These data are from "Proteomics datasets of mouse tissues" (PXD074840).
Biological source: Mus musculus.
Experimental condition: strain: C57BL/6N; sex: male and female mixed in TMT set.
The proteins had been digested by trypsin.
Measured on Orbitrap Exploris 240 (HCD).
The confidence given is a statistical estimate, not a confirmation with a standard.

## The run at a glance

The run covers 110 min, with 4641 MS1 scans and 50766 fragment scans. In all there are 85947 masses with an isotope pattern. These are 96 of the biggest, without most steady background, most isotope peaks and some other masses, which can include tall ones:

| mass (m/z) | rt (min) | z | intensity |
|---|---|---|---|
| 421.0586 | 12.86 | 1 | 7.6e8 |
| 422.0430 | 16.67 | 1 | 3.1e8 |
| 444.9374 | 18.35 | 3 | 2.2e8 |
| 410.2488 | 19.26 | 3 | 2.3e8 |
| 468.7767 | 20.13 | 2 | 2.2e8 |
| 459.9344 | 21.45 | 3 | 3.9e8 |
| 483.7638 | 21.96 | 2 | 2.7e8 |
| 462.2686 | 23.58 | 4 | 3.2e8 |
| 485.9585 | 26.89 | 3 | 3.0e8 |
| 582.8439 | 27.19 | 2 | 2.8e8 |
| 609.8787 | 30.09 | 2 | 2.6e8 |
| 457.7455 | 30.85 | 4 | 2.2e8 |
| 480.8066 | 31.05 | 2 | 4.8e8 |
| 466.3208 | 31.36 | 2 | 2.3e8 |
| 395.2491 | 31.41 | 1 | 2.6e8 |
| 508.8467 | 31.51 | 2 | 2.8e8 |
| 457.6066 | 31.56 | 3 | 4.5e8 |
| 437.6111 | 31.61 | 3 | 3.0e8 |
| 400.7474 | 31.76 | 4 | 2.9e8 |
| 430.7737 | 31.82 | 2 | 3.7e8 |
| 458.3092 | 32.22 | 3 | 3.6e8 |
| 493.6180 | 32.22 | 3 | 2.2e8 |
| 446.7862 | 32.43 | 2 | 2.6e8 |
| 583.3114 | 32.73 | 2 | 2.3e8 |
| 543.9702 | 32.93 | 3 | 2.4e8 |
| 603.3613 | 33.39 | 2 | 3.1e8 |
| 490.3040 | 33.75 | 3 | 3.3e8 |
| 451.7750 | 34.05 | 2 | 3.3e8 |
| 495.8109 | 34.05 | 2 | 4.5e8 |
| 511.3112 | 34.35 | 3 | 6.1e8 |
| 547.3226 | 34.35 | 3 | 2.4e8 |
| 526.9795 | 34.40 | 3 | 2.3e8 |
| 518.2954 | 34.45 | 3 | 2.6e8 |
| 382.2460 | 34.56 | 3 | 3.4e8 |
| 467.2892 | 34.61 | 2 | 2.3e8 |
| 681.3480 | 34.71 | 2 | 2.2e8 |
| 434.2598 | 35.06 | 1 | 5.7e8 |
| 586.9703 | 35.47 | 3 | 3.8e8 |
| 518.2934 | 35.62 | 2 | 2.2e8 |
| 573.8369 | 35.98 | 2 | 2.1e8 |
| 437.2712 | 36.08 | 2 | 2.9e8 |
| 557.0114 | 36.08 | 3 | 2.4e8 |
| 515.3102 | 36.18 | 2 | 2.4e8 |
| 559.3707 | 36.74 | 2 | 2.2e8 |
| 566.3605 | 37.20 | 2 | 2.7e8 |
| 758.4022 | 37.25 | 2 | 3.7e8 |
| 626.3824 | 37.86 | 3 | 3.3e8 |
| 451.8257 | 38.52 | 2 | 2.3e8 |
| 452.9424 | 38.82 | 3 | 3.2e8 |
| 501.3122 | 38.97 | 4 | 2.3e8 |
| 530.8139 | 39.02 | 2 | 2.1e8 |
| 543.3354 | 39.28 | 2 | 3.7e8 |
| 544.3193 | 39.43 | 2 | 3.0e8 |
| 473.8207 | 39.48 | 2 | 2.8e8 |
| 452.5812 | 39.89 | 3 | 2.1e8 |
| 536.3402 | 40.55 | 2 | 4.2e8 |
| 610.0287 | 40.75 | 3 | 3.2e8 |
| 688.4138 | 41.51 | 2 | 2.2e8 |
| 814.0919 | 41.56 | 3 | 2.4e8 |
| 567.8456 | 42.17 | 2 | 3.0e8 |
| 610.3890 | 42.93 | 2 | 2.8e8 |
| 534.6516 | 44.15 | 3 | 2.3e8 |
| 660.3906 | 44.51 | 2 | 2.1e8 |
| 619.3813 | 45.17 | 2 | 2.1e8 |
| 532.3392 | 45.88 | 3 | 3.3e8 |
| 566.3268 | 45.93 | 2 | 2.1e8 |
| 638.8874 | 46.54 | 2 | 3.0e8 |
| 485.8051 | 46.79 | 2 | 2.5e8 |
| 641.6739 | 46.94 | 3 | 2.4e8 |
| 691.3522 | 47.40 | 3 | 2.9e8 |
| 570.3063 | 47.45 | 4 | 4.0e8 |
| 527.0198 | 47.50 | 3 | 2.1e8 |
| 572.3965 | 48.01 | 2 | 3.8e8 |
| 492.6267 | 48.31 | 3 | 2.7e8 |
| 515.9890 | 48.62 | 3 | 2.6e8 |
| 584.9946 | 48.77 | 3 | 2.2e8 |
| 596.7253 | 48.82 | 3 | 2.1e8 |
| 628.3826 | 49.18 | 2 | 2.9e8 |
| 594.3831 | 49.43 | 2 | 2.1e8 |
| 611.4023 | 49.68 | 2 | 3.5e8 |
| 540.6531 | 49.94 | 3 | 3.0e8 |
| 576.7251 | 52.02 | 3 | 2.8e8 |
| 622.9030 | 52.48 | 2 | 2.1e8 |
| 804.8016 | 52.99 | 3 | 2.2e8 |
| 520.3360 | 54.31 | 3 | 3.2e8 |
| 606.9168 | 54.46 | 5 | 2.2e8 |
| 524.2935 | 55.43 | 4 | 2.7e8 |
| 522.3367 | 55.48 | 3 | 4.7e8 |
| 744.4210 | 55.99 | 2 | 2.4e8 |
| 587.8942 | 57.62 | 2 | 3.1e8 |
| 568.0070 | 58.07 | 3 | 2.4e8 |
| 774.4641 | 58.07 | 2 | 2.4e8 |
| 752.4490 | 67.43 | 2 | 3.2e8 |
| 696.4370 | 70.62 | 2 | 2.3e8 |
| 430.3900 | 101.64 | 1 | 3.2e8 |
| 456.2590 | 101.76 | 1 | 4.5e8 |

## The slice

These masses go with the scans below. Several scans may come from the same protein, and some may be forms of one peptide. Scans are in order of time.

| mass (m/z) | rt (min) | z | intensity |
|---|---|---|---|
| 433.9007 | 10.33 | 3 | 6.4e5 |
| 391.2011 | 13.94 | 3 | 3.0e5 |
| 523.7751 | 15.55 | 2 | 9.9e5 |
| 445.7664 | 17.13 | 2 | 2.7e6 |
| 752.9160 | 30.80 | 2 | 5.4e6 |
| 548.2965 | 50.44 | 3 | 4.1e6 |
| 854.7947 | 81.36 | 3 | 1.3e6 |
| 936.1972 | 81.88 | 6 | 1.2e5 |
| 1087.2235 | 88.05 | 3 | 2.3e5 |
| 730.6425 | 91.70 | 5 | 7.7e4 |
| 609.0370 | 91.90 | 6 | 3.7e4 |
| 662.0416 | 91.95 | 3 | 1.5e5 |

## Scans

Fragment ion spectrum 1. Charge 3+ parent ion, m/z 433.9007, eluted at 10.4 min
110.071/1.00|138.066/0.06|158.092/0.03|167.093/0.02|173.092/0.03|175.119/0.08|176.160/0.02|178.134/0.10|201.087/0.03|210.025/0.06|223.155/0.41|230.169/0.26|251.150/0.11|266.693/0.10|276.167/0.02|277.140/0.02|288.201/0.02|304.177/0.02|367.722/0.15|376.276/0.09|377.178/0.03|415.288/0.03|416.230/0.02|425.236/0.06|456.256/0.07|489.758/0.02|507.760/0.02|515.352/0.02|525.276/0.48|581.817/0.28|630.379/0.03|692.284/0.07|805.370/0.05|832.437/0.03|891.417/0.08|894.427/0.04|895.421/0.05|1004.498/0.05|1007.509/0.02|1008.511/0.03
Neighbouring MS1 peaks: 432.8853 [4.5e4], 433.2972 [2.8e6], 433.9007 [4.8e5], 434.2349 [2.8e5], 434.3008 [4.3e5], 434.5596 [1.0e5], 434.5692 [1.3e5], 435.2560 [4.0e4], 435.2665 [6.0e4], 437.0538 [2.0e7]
Sequence: HIAEDSDRK[TMT6plex]
Probability correct: 99%
Peak assignments:
110.071/1.00 [Imm-H]|138.066/0.06 [?]|158.092/0.03 [?]|167.093/0.02 [?]|173.092/0.03 [internal AE-CO]|175.119/0.08 [?]|176.160/0.02 [?]|178.134/0.10 [?]|201.087/0.03 [internal AE]|210.025/0.06 [?]|223.155/0.41 [a2]|230.169/0.26 [whole tag]|251.150/0.11 [b2]|266.693/0.10 [y2^2]|276.167/0.02 [?]|277.140/0.02 [?]|288.201/0.02 [?]|304.177/0.02 [b3-H2O]|367.722/0.15 [y4^2]|376.276/0.09 [y1]|377.178/0.03 [?]|415.288/0.03 [?]|416.230/0.02 [y5-H2O^2]|425.236/0.06 [y5^2]|456.256/0.07 [?]|489.758/0.02 [y6^2]|507.760/0.02 [?]|515.352/0.02 [y2-NH3]|525.276/0.48 [y7^2]|581.817/0.28 [y8^2]|630.379/0.03 [y3-NH3]|692.284/0.07 [?]|805.370/0.05 [?]|832.437/0.03 [y5-NH3]|891.417/0.08 [?]|894.427/0.04 [?]|895.421/0.05 [?]|1004.498/0.05 [?]|1007.509/0.02 [?]|1008.511/0.03 [?]

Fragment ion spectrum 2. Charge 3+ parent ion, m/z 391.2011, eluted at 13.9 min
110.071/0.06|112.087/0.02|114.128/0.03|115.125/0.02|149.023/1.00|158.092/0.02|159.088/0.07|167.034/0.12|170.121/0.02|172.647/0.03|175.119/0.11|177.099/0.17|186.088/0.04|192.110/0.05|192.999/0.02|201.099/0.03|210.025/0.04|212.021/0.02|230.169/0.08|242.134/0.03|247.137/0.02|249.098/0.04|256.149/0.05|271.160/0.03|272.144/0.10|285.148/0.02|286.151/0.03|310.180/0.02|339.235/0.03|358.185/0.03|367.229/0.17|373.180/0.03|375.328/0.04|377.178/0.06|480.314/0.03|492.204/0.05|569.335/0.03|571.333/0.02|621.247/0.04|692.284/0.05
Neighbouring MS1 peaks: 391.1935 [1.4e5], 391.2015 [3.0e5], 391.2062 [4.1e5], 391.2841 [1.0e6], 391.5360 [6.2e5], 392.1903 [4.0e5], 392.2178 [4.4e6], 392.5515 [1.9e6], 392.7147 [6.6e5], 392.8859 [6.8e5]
Sequence: [TMT6plex]-HIAEDSDR
Probability correct: 99%
Peak assignments:
110.071/0.06 [Imm-H]|112.087/0.02 [Imm-R-NH3]|114.128/0.03 [?]|115.125/0.02 [?]|149.023/1.00 [?]|158.092/0.02 [y1-NH3]|159.088/0.07 [?]|167.034/0.12 [?]|170.121/0.02 [?]|172.647/0.03 [?]|175.119/0.11 [y1]|177.099/0.17 [?]|186.088/0.04 [?]|192.110/0.05 [?]|192.999/0.02 [?]|201.099/0.03 [?]|210.025/0.04 [?]|212.021/0.02 [?]|230.169/0.08 [whole tag]|242.134/0.03 [?]|247.137/0.02 [?]|249.098/0.04 [?]|256.149/0.05 [?]|271.160/0.03 [?]|272.144/0.10 [?]|285.148/0.02 [?]|286.151/0.03 [?]|310.180/0.02 [?]|339.235/0.03 [a1]|358.185/0.03 [?]|367.229/0.17 [b1]|373.180/0.03 [?]|375.328/0.04 [?]|377.178/0.06 [y3]|480.314/0.03 [b2]|492.204/0.05 [y4]|569.335/0.03 [?]|571.333/0.02 [?]|621.247/0.04 [y5]|692.284/0.05 [y6]

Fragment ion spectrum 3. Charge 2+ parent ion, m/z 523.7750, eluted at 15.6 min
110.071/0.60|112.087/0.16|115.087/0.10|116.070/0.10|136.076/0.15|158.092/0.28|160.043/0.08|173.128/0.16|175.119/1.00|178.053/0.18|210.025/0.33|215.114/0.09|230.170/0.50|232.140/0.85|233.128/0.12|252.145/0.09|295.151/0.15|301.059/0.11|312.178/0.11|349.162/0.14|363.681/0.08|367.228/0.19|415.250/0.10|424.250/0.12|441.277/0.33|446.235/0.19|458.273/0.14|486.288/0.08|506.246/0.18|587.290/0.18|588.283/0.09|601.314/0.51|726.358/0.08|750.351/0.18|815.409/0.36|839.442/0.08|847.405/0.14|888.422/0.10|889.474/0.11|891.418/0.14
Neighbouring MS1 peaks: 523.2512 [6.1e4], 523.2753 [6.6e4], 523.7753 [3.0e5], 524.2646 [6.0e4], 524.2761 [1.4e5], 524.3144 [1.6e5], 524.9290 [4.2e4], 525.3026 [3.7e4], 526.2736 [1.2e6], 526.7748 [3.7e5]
Sequence: [TMT6plex]-GGAADVDGR
Probability correct: 99%
Peak assignments:
110.071/0.60 [?]|112.087/0.16 [Imm-R-NH3]|115.087/0.10 [?]|116.070/0.10 [?]|136.076/0.15 [?]|158.092/0.28 [y1-NH3]|160.043/0.08 [?]|173.128/0.16 [?]|175.119/1.00 [y1]|178.053/0.18 [?]|210.025/0.33 [?]|215.114/0.09 [y2-NH3]|230.170/0.50 [whole tag]|232.140/0.85 [y2]|233.128/0.12 [?]|252.145/0.09 [?]|295.151/0.15 [?]|301.059/0.11 [?]|312.178/0.11 [?]|349.162/0.14 [?]|363.681/0.08 [?]|367.228/0.19 [?]|415.250/0.10 [b3]|424.250/0.12 [?]|441.277/0.33 [?]|446.235/0.19 [y4]|458.273/0.14 [?]|486.288/0.08 [b4]|506.246/0.18 [?]|587.290/0.18 [?]|588.283/0.09 [?]|601.314/0.51 [b5]|726.358/0.08 [?]|750.351/0.18 [?]|815.409/0.36 [b7]|839.442/0.08 [?]|847.405/0.14 [?]|888.422/0.10 [?]|889.474/0.11 [?]|891.418/0.14 [?]

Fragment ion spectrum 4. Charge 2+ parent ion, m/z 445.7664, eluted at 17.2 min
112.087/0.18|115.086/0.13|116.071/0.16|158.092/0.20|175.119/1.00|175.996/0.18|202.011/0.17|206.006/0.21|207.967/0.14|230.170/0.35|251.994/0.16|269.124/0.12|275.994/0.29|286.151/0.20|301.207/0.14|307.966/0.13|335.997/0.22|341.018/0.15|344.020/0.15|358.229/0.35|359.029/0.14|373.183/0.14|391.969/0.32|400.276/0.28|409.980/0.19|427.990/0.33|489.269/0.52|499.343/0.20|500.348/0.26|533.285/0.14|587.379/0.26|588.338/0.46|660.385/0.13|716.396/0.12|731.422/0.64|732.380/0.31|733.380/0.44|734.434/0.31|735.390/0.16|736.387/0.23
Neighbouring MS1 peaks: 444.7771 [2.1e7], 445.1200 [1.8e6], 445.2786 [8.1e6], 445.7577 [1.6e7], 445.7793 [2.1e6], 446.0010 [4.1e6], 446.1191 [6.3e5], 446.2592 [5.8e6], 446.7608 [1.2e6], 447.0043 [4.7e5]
Sequence: unassigned

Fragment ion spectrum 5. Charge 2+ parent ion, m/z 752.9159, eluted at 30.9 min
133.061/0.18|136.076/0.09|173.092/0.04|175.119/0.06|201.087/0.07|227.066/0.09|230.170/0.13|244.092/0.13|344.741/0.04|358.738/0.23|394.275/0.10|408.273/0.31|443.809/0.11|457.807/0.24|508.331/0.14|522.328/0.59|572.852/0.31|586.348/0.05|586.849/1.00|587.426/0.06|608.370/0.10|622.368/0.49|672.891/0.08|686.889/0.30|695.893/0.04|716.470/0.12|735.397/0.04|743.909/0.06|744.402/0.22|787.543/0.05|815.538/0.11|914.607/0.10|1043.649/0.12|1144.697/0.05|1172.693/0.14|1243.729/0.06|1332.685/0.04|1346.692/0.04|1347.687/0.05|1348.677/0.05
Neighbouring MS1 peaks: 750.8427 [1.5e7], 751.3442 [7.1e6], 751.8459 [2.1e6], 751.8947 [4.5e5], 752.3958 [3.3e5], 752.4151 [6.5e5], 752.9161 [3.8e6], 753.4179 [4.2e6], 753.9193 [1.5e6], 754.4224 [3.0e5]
Sequence: [TMT6plex]-K[TMT6plex]EVVEEAEN
Probability correct: 99%
Peak assignments:
133.061/0.18 [y1]|136.076/0.09 [?]|173.092/0.04 [internal EA-CO]|175.119/0.06 [?]|201.087/0.07 [internal EA]|227.066/0.09 [?]|230.170/0.13 [whole tag]|244.092/0.13 [y2-H2O]|344.741/0.04 [?]|358.738/0.23 [?]|394.275/0.10 [?]|408.273/0.31 [?]|443.809/0.11 [?]|457.807/0.24 [b4^2]|508.331/0.14 [?]|522.328/0.59 [b5^2]|572.852/0.31 [?]|586.348/0.05 [?]|586.849/1.00 [b6^2]|587.426/0.06 [b1]|608.370/0.10 [?]|622.368/0.49 [b7^2]|672.891/0.08 [?]|686.889/0.30 [b8^2]|695.893/0.04 [?]|716.470/0.12 [b2]|735.397/0.04 [?]|743.909/0.06 [prec-H2O^2]|744.402/0.22 [prec-NH3^2]|787.543/0.05 [a3]|815.538/0.11 [b3]|914.607/0.10 [b4]|1043.649/0.12 [b5]|1144.697/0.05 [a6]|1172.693/0.14 [b6]|1243.729/0.06 [b7]|1332.685/0.04 [?]|1346.692/0.04 [?]|1347.687/0.05 [?]|1348.677/0.05 [?]

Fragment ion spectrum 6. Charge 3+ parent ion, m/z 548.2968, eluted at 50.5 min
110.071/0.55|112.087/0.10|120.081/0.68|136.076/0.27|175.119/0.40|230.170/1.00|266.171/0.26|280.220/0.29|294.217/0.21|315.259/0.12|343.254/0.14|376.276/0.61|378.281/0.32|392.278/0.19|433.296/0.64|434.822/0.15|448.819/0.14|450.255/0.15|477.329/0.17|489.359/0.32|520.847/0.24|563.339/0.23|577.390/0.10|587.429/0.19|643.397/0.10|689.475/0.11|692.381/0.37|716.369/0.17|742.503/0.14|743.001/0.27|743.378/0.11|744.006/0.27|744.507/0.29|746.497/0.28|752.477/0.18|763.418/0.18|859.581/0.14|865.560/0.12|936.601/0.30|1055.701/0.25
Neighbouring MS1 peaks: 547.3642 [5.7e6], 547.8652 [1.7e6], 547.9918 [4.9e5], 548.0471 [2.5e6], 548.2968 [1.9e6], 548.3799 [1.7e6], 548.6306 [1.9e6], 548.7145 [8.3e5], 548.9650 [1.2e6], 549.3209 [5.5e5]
Sequence: [TMT6plex]-YGIEAFSDSLRR
Probability correct: 99%
Peak assignments:
110.071/0.55 [?]|112.087/0.10 [Imm-R-NH3]|120.081/0.68 [Imm-F]|136.076/0.27 [Imm-Y]|175.119/0.40 [y1]|230.170/1.00 [whole tag]|266.171/0.26 [y4^2]|280.220/0.29 [?]|294.217/0.21 [?]|315.259/0.12 [?]|343.254/0.14 [?]|376.276/0.61 [?]|378.281/0.32 [?]|392.278/0.19 [?]|433.296/0.64 [?]|434.822/0.15 [?]|448.819/0.14 [?]|450.255/0.15 [b2]|477.329/0.17 [?]|489.359/0.32 [?]|520.847/0.24 [?]|563.339/0.23 [b3]|577.390/0.10 [?]|587.429/0.19 [?]|643.397/0.10 [?]|689.475/0.11 [?]|692.381/0.37 [b4]|716.369/0.17 [y6-NH3]|742.503/0.14 [?]|743.001/0.27 [?]|743.378/0.11 [?]|744.006/0.27 [?]|744.507/0.29 [?]|746.497/0.28 [?]|752.477/0.18 [?]|763.418/0.18 [b5]|859.581/0.14 [?]|865.560/0.12 [?]|936.601/0.30 [?]|1055.701/0.25 [?]

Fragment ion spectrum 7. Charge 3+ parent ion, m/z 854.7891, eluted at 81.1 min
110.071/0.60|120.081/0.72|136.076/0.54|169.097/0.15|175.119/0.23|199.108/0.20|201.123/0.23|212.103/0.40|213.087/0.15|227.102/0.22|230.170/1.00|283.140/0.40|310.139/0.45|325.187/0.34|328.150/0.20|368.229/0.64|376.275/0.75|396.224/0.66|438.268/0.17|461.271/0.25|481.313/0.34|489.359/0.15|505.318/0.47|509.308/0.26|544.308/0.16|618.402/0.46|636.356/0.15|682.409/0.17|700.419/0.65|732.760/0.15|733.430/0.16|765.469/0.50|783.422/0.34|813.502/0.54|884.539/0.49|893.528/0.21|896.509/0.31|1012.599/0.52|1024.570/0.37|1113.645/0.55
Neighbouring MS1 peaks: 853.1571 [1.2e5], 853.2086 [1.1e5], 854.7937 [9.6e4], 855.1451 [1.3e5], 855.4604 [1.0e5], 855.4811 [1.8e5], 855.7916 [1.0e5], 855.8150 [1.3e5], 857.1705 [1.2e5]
Sequence: [TMT6plex]-QLHELAPSIFFYLVDAEQGR
Probability correct: 60%
Peak assignments:
110.071/0.60 [Imm-H]|120.081/0.72 [Imm-F]|136.076/0.54 [Imm-Y]|169.097/0.15 [?]|175.119/0.23 [y1]|199.108/0.20 [?]|201.123/0.23 [?]|212.103/0.40 [?]|213.087/0.15 [?]|227.102/0.22 [?]|230.170/1.00 [whole tag]|283.140/0.40 [?]|310.139/0.45 [?]|325.187/0.34 [?]|328.150/0.20 [?]|368.229/0.64 [?]|376.275/0.75 [?]|396.224/0.66 [?]|438.268/0.17 [?]|461.271/0.25 [b6^2]|481.313/0.34 [?]|489.359/0.15 [?]|505.318/0.47 [?]|509.308/0.26 [?]|544.308/0.16 [b8-H2O^2]|618.402/0.46 [?]|636.356/0.15 [?]|682.409/0.17 [?]|700.419/0.65 [?]|732.760/0.15 [?]|733.430/0.16 [?]|765.469/0.50 [?]|783.422/0.34 [?]|813.502/0.54 [?]|884.539/0.49 [?]|893.528/0.21 [?]|896.509/0.31 [?]|1012.599/0.52 [?]|1024.570/0.37 [?]|1113.645/0.55 [?]

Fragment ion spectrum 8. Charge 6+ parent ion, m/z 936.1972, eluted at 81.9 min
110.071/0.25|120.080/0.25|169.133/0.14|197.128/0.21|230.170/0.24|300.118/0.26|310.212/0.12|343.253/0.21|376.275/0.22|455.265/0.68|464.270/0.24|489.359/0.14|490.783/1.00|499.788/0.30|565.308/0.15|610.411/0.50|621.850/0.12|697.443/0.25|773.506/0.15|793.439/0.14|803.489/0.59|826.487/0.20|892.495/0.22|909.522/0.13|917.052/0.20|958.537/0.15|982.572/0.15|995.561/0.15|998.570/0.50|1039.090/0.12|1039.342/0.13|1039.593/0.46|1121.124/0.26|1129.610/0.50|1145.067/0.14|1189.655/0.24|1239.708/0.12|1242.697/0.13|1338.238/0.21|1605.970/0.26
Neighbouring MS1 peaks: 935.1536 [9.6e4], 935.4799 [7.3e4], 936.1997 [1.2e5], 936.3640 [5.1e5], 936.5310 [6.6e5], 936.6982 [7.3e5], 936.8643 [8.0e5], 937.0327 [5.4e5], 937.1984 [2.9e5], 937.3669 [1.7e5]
Sequence: no reliable match

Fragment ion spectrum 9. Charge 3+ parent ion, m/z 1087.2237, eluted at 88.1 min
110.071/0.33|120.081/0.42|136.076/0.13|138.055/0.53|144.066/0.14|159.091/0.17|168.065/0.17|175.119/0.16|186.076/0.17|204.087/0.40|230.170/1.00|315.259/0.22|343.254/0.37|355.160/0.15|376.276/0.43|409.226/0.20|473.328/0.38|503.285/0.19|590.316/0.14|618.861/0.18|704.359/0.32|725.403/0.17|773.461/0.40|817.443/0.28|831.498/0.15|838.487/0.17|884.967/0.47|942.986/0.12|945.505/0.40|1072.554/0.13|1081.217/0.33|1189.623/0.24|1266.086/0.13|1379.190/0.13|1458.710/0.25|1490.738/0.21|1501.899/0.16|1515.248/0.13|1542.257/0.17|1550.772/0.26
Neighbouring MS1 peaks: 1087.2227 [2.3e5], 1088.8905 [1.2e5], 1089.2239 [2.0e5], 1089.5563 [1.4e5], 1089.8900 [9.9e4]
Sequence: [TMT6plex]-LC[Carbamidomethyl]SNIQMLWDQTSSEIREIYGEK[TMT6plex] at M+1
Probability correct: 99%
Peak assignments:
110.071/0.33 [?]|120.081/0.42 [?]|136.076/0.13 [Imm-Y]|138.055/0.53 [?]|144.066/0.14 [?]|159.091/0.17 [Imm-W]|168.065/0.17 [?]|175.119/0.16 [?]|186.076/0.17 [?]|204.087/0.40 [?]|230.170/1.00 [whole tag]|315.259/0.22 [a1]|343.254/0.37 [b1]|355.160/0.15 [?]|376.276/0.43 [y1]|409.226/0.20 [?]|473.328/0.38 [?]|503.285/0.19 [b2]|590.316/0.14 [b3]|618.861/0.18 [y8^2]|704.359/0.32 [b4]|725.403/0.17 [y4]|773.461/0.40 [?]|817.443/0.28 [b5]|831.498/0.15 [?]|838.487/0.17 [y5]|884.967/0.47 [y13^2]|942.986/0.12 [?]|945.505/0.40 [b6]|1072.554/0.13 [?]|1081.217/0.33 [prec-NH3^3]|1189.623/0.24 [b8]|1266.086/0.13 [?]|1379.190/0.13 [?]|1458.710/0.25 [y22^2]|1490.738/0.21 [b10]|1501.899/0.16 [?]|1515.248/0.13 [?]|1542.257/0.17 [?]|1550.772/0.26 [?]

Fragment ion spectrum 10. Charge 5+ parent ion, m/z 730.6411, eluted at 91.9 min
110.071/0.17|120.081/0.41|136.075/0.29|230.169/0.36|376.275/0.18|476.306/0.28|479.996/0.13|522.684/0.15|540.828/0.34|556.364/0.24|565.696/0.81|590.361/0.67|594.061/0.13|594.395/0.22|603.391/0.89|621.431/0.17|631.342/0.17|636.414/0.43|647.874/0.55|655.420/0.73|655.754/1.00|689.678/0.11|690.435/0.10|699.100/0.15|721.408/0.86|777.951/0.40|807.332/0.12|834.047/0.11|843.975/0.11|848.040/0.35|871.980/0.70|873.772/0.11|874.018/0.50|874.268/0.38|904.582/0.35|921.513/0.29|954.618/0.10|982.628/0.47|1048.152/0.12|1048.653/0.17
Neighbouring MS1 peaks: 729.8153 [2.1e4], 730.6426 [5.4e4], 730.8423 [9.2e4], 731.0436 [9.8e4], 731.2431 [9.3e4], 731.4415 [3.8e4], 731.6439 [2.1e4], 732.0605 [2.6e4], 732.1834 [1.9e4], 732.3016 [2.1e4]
Sequence: [TMT6plex]-SK[TMT6plex]LPK[TMT6plex]PVQELVGMIFDVESMK[TMT6plex]K[TMT6plex]
Probability correct: 99%
Peak assignments:
110.071/0.17 [?]|120.081/0.41 [Imm-F]|136.075/0.29 [?]|230.169/0.36 [whole tag]|376.275/0.18 [y1]|476.306/0.28 [y4^2]|479.996/0.13 [b7^3]|522.684/0.15 [b8^3]|540.828/0.34 [y5^2]|556.364/0.24 [?]|565.696/0.81 [b9^3]|590.361/0.67 [y6^2]|594.061/0.13 [?]|594.395/0.22 [?]|603.391/0.89 [b10^3]|621.431/0.17 [b5^2]|631.342/0.17 [?]|636.414/0.43 [b11^3]|647.874/0.55 [y7^2]|655.420/0.73 [b12^3]|655.754/1.00 [b12^3+i]|689.678/0.11 [?]|690.435/0.10 [?]|699.100/0.15 [b13^3]|721.408/0.86 [y8^2]|777.951/0.40 [y9^2]|807.332/0.12 [?]|834.047/0.11 [?]|843.975/0.11 [?]|848.040/0.35 [b9^2]|871.980/0.70 [y11^2]|873.772/0.11 [?]|874.018/0.50 [?]|874.268/0.38 [?]|904.582/0.35 [b10^2]|921.513/0.29 [y12^2]|954.618/0.10 [?]|982.628/0.47 [b12^2]|1048.152/0.12 [b13^2]|1048.653/0.17 [b13^2+i]

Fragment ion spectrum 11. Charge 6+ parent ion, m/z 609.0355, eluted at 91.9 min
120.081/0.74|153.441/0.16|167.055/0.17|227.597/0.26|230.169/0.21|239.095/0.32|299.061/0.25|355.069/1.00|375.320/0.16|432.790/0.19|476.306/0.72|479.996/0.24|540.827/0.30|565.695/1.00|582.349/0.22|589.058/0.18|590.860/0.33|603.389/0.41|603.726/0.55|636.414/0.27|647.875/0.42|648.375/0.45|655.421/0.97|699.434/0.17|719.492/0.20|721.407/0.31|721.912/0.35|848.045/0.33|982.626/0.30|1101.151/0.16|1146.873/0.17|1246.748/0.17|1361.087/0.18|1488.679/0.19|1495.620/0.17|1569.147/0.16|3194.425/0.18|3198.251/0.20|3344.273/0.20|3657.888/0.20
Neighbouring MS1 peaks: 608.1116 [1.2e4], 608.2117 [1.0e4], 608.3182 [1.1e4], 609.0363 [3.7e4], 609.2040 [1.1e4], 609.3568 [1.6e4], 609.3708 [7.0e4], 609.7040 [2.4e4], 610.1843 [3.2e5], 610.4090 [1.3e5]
Same neutral mass as scan 10, in a different charge state and at about the same time. Recurring here: that scan's b10^3, b11^3, b12^2, b12^3, y4^2, y5^2, y7^2 and y8^2.
Sequence: [TMT6plex]-SK[TMT6plex]LPK[TMT6plex]PVQELVGMIFDVESMK[TMT6plex]K[TMT6plex]
Probability correct: 90%
Peak assignments:
120.081/0.74 [Imm-F]|153.441/0.16 [?]|167.055/0.17 [?]|227.597/0.26 [?]|230.169/0.21 [whole tag]|239.095/0.32 [?]|299.061/0.25 [?]|355.069/1.00 [?]|375.320/0.16 [?]|432.790/0.19 [y3^2]|476.306/0.72 [y4^2]|479.996/0.24 [b7^3]|540.827/0.30 [y5^2]|565.695/1.00 [b9^3]|582.349/0.22 [?]|589.058/0.18 [?]|590.860/0.33 [?]|603.389/0.41 [b10^3]|603.726/0.55 [b10^3+i]|636.414/0.27 [b11^3]|647.875/0.42 [y7^2]|648.375/0.45 [y7^2+i]|655.421/0.97 [b12^3]|699.434/0.17 [?]|719.492/0.20 [b7^2]|721.407/0.31 [y8^2]|721.912/0.35 [y8^2+i]|848.045/0.33 [b9^2]|982.626/0.30 [b12^2]|1101.151/0.16 [?]|1146.873/0.17 [?]|1246.748/0.17 [?]|1361.087/0.18 [?]|1488.679/0.19 [?]|1495.620/0.17 [?]|1569.147/0.16 [?]|3194.425/0.18 [?]|3198.251/0.20 [?]|3344.273/0.20 [?]|3657.888/0.20 [?]

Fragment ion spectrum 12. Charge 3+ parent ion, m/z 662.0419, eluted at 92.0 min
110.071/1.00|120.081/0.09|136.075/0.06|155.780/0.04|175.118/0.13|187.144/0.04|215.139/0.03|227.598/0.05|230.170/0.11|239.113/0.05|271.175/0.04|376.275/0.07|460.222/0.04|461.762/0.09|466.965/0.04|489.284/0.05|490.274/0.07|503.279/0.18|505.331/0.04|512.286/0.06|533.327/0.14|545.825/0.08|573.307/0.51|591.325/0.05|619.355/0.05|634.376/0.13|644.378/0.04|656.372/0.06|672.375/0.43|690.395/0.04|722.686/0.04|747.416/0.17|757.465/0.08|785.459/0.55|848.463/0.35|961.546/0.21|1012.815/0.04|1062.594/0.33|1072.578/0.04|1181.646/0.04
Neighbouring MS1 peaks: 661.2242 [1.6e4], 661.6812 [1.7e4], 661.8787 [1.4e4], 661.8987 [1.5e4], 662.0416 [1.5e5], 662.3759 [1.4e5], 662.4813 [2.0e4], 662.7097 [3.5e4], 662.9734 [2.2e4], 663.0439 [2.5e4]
Sequence: [TMT6plex]-IDDVLHTLTGAMSLLR
Probability correct: 99%
Peak assignments:
110.071/1.00 [Imm-H]|120.081/0.09 [?]|136.075/0.06 [?]|155.780/0.04 [?]|175.118/0.13 [y1]|187.144/0.04 [internal TL-CO]|215.139/0.03 [internal TL]|227.598/0.05 [?]|230.170/0.11 [whole tag]|239.113/0.05 [internal HT]|271.175/0.04 [y2-NH3]|376.275/0.07 [?]|460.222/0.04 [?]|461.762/0.09 [b6^2]|466.965/0.04 [?]|489.284/0.05 [?]|490.274/0.07 [?]|503.279/0.18 [b7-H2O^2]|505.331/0.04 [?]|512.286/0.06 [b7^2]|533.327/0.14 [?]|545.825/0.08 [?]|573.307/0.51 [b3]|591.325/0.05 [y11-H2O^2]|619.355/0.05 [y5]|634.376/0.13 [?]|644.378/0.04 [a4]|656.372/0.06 [?]|672.375/0.43 [b4]|690.395/0.04 [y6]|722.686/0.04 [?]|747.416/0.17 [y7]|757.465/0.08 [a5]|785.459/0.55 [b5]|848.463/0.35 [y8]|961.546/0.21 [y9]|1012.815/0.04 [?]|1062.594/0.33 [y10]|1072.578/0.04 [?]|1181.646/0.04 [y11-H2O]

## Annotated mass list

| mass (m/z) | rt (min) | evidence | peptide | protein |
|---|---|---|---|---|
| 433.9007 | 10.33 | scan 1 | HIAEDSDRK[TMT6plex] | Tpm2 |
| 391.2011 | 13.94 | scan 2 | [TMT6plex]-HIAEDSDR | Tpm2 |
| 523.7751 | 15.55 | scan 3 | [TMT6plex]-GGAADVDGR | Afdn |
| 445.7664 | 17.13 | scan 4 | unlabelled | - |
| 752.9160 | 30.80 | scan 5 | [TMT6plex]-K[TMT6plex]EVVEEAEN | Ptma |
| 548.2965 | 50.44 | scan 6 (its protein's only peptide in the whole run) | [TMT6plex]-YGIEAFSDSLRR | Rdh16f2 (rests on one peptide) |
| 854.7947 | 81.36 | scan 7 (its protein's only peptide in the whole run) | [TMT6plex]-QLHELAPSIFFYLVDAEQGR (uncertain) | Emc1, if the peptide is right (rests on one peptide) |
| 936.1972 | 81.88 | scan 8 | unlabelled | - |
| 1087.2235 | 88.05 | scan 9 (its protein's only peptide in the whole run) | [TMT6plex]-LC[Carbamidomethyl]SNIQMLWDQTSSEIREIYGEK[TMT6plex] at M+1 | Rdh16f2 (rests on one peptide) |
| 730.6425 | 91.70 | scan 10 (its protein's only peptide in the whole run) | [TMT6plex]-SK[TMT6plex]LPK[TMT6plex]PVQELVGMIFDVESMK[TMT6plex]K[TMT6plex] | Parp1 (rests on one peptide) |
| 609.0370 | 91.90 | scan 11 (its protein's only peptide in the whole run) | [TMT6plex]-SK[TMT6plex]LPK[TMT6plex]PVQELVGMIFDVESMK[TMT6plex]K[TMT6plex] | Parp1 (rests on one peptide) |
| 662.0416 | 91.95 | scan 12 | [TMT6plex]-IDDVLHTLTGAMSLLR | Afdn |

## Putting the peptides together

- Scans 1 and 2: 2 peptides of Tropomyosin beta chain (Tpm2, P58774). These scans cover residues 153-161 of its 284 residues.
- Scans 3 and 12: 2 peptides of Afadin (Afdn, Q9QZQ1). These scans cover residues 759-774 and 1043-1051 of its 1820 residues.
- Scans 6 and 9: 2 peptides of Cis-retinol/3alpha hydroxysterol short-chain dehydrogenase-like protein (Rdh16f2, Q8K3M1). These scans cover residues 182-193 and 220-242 of its 318 residues.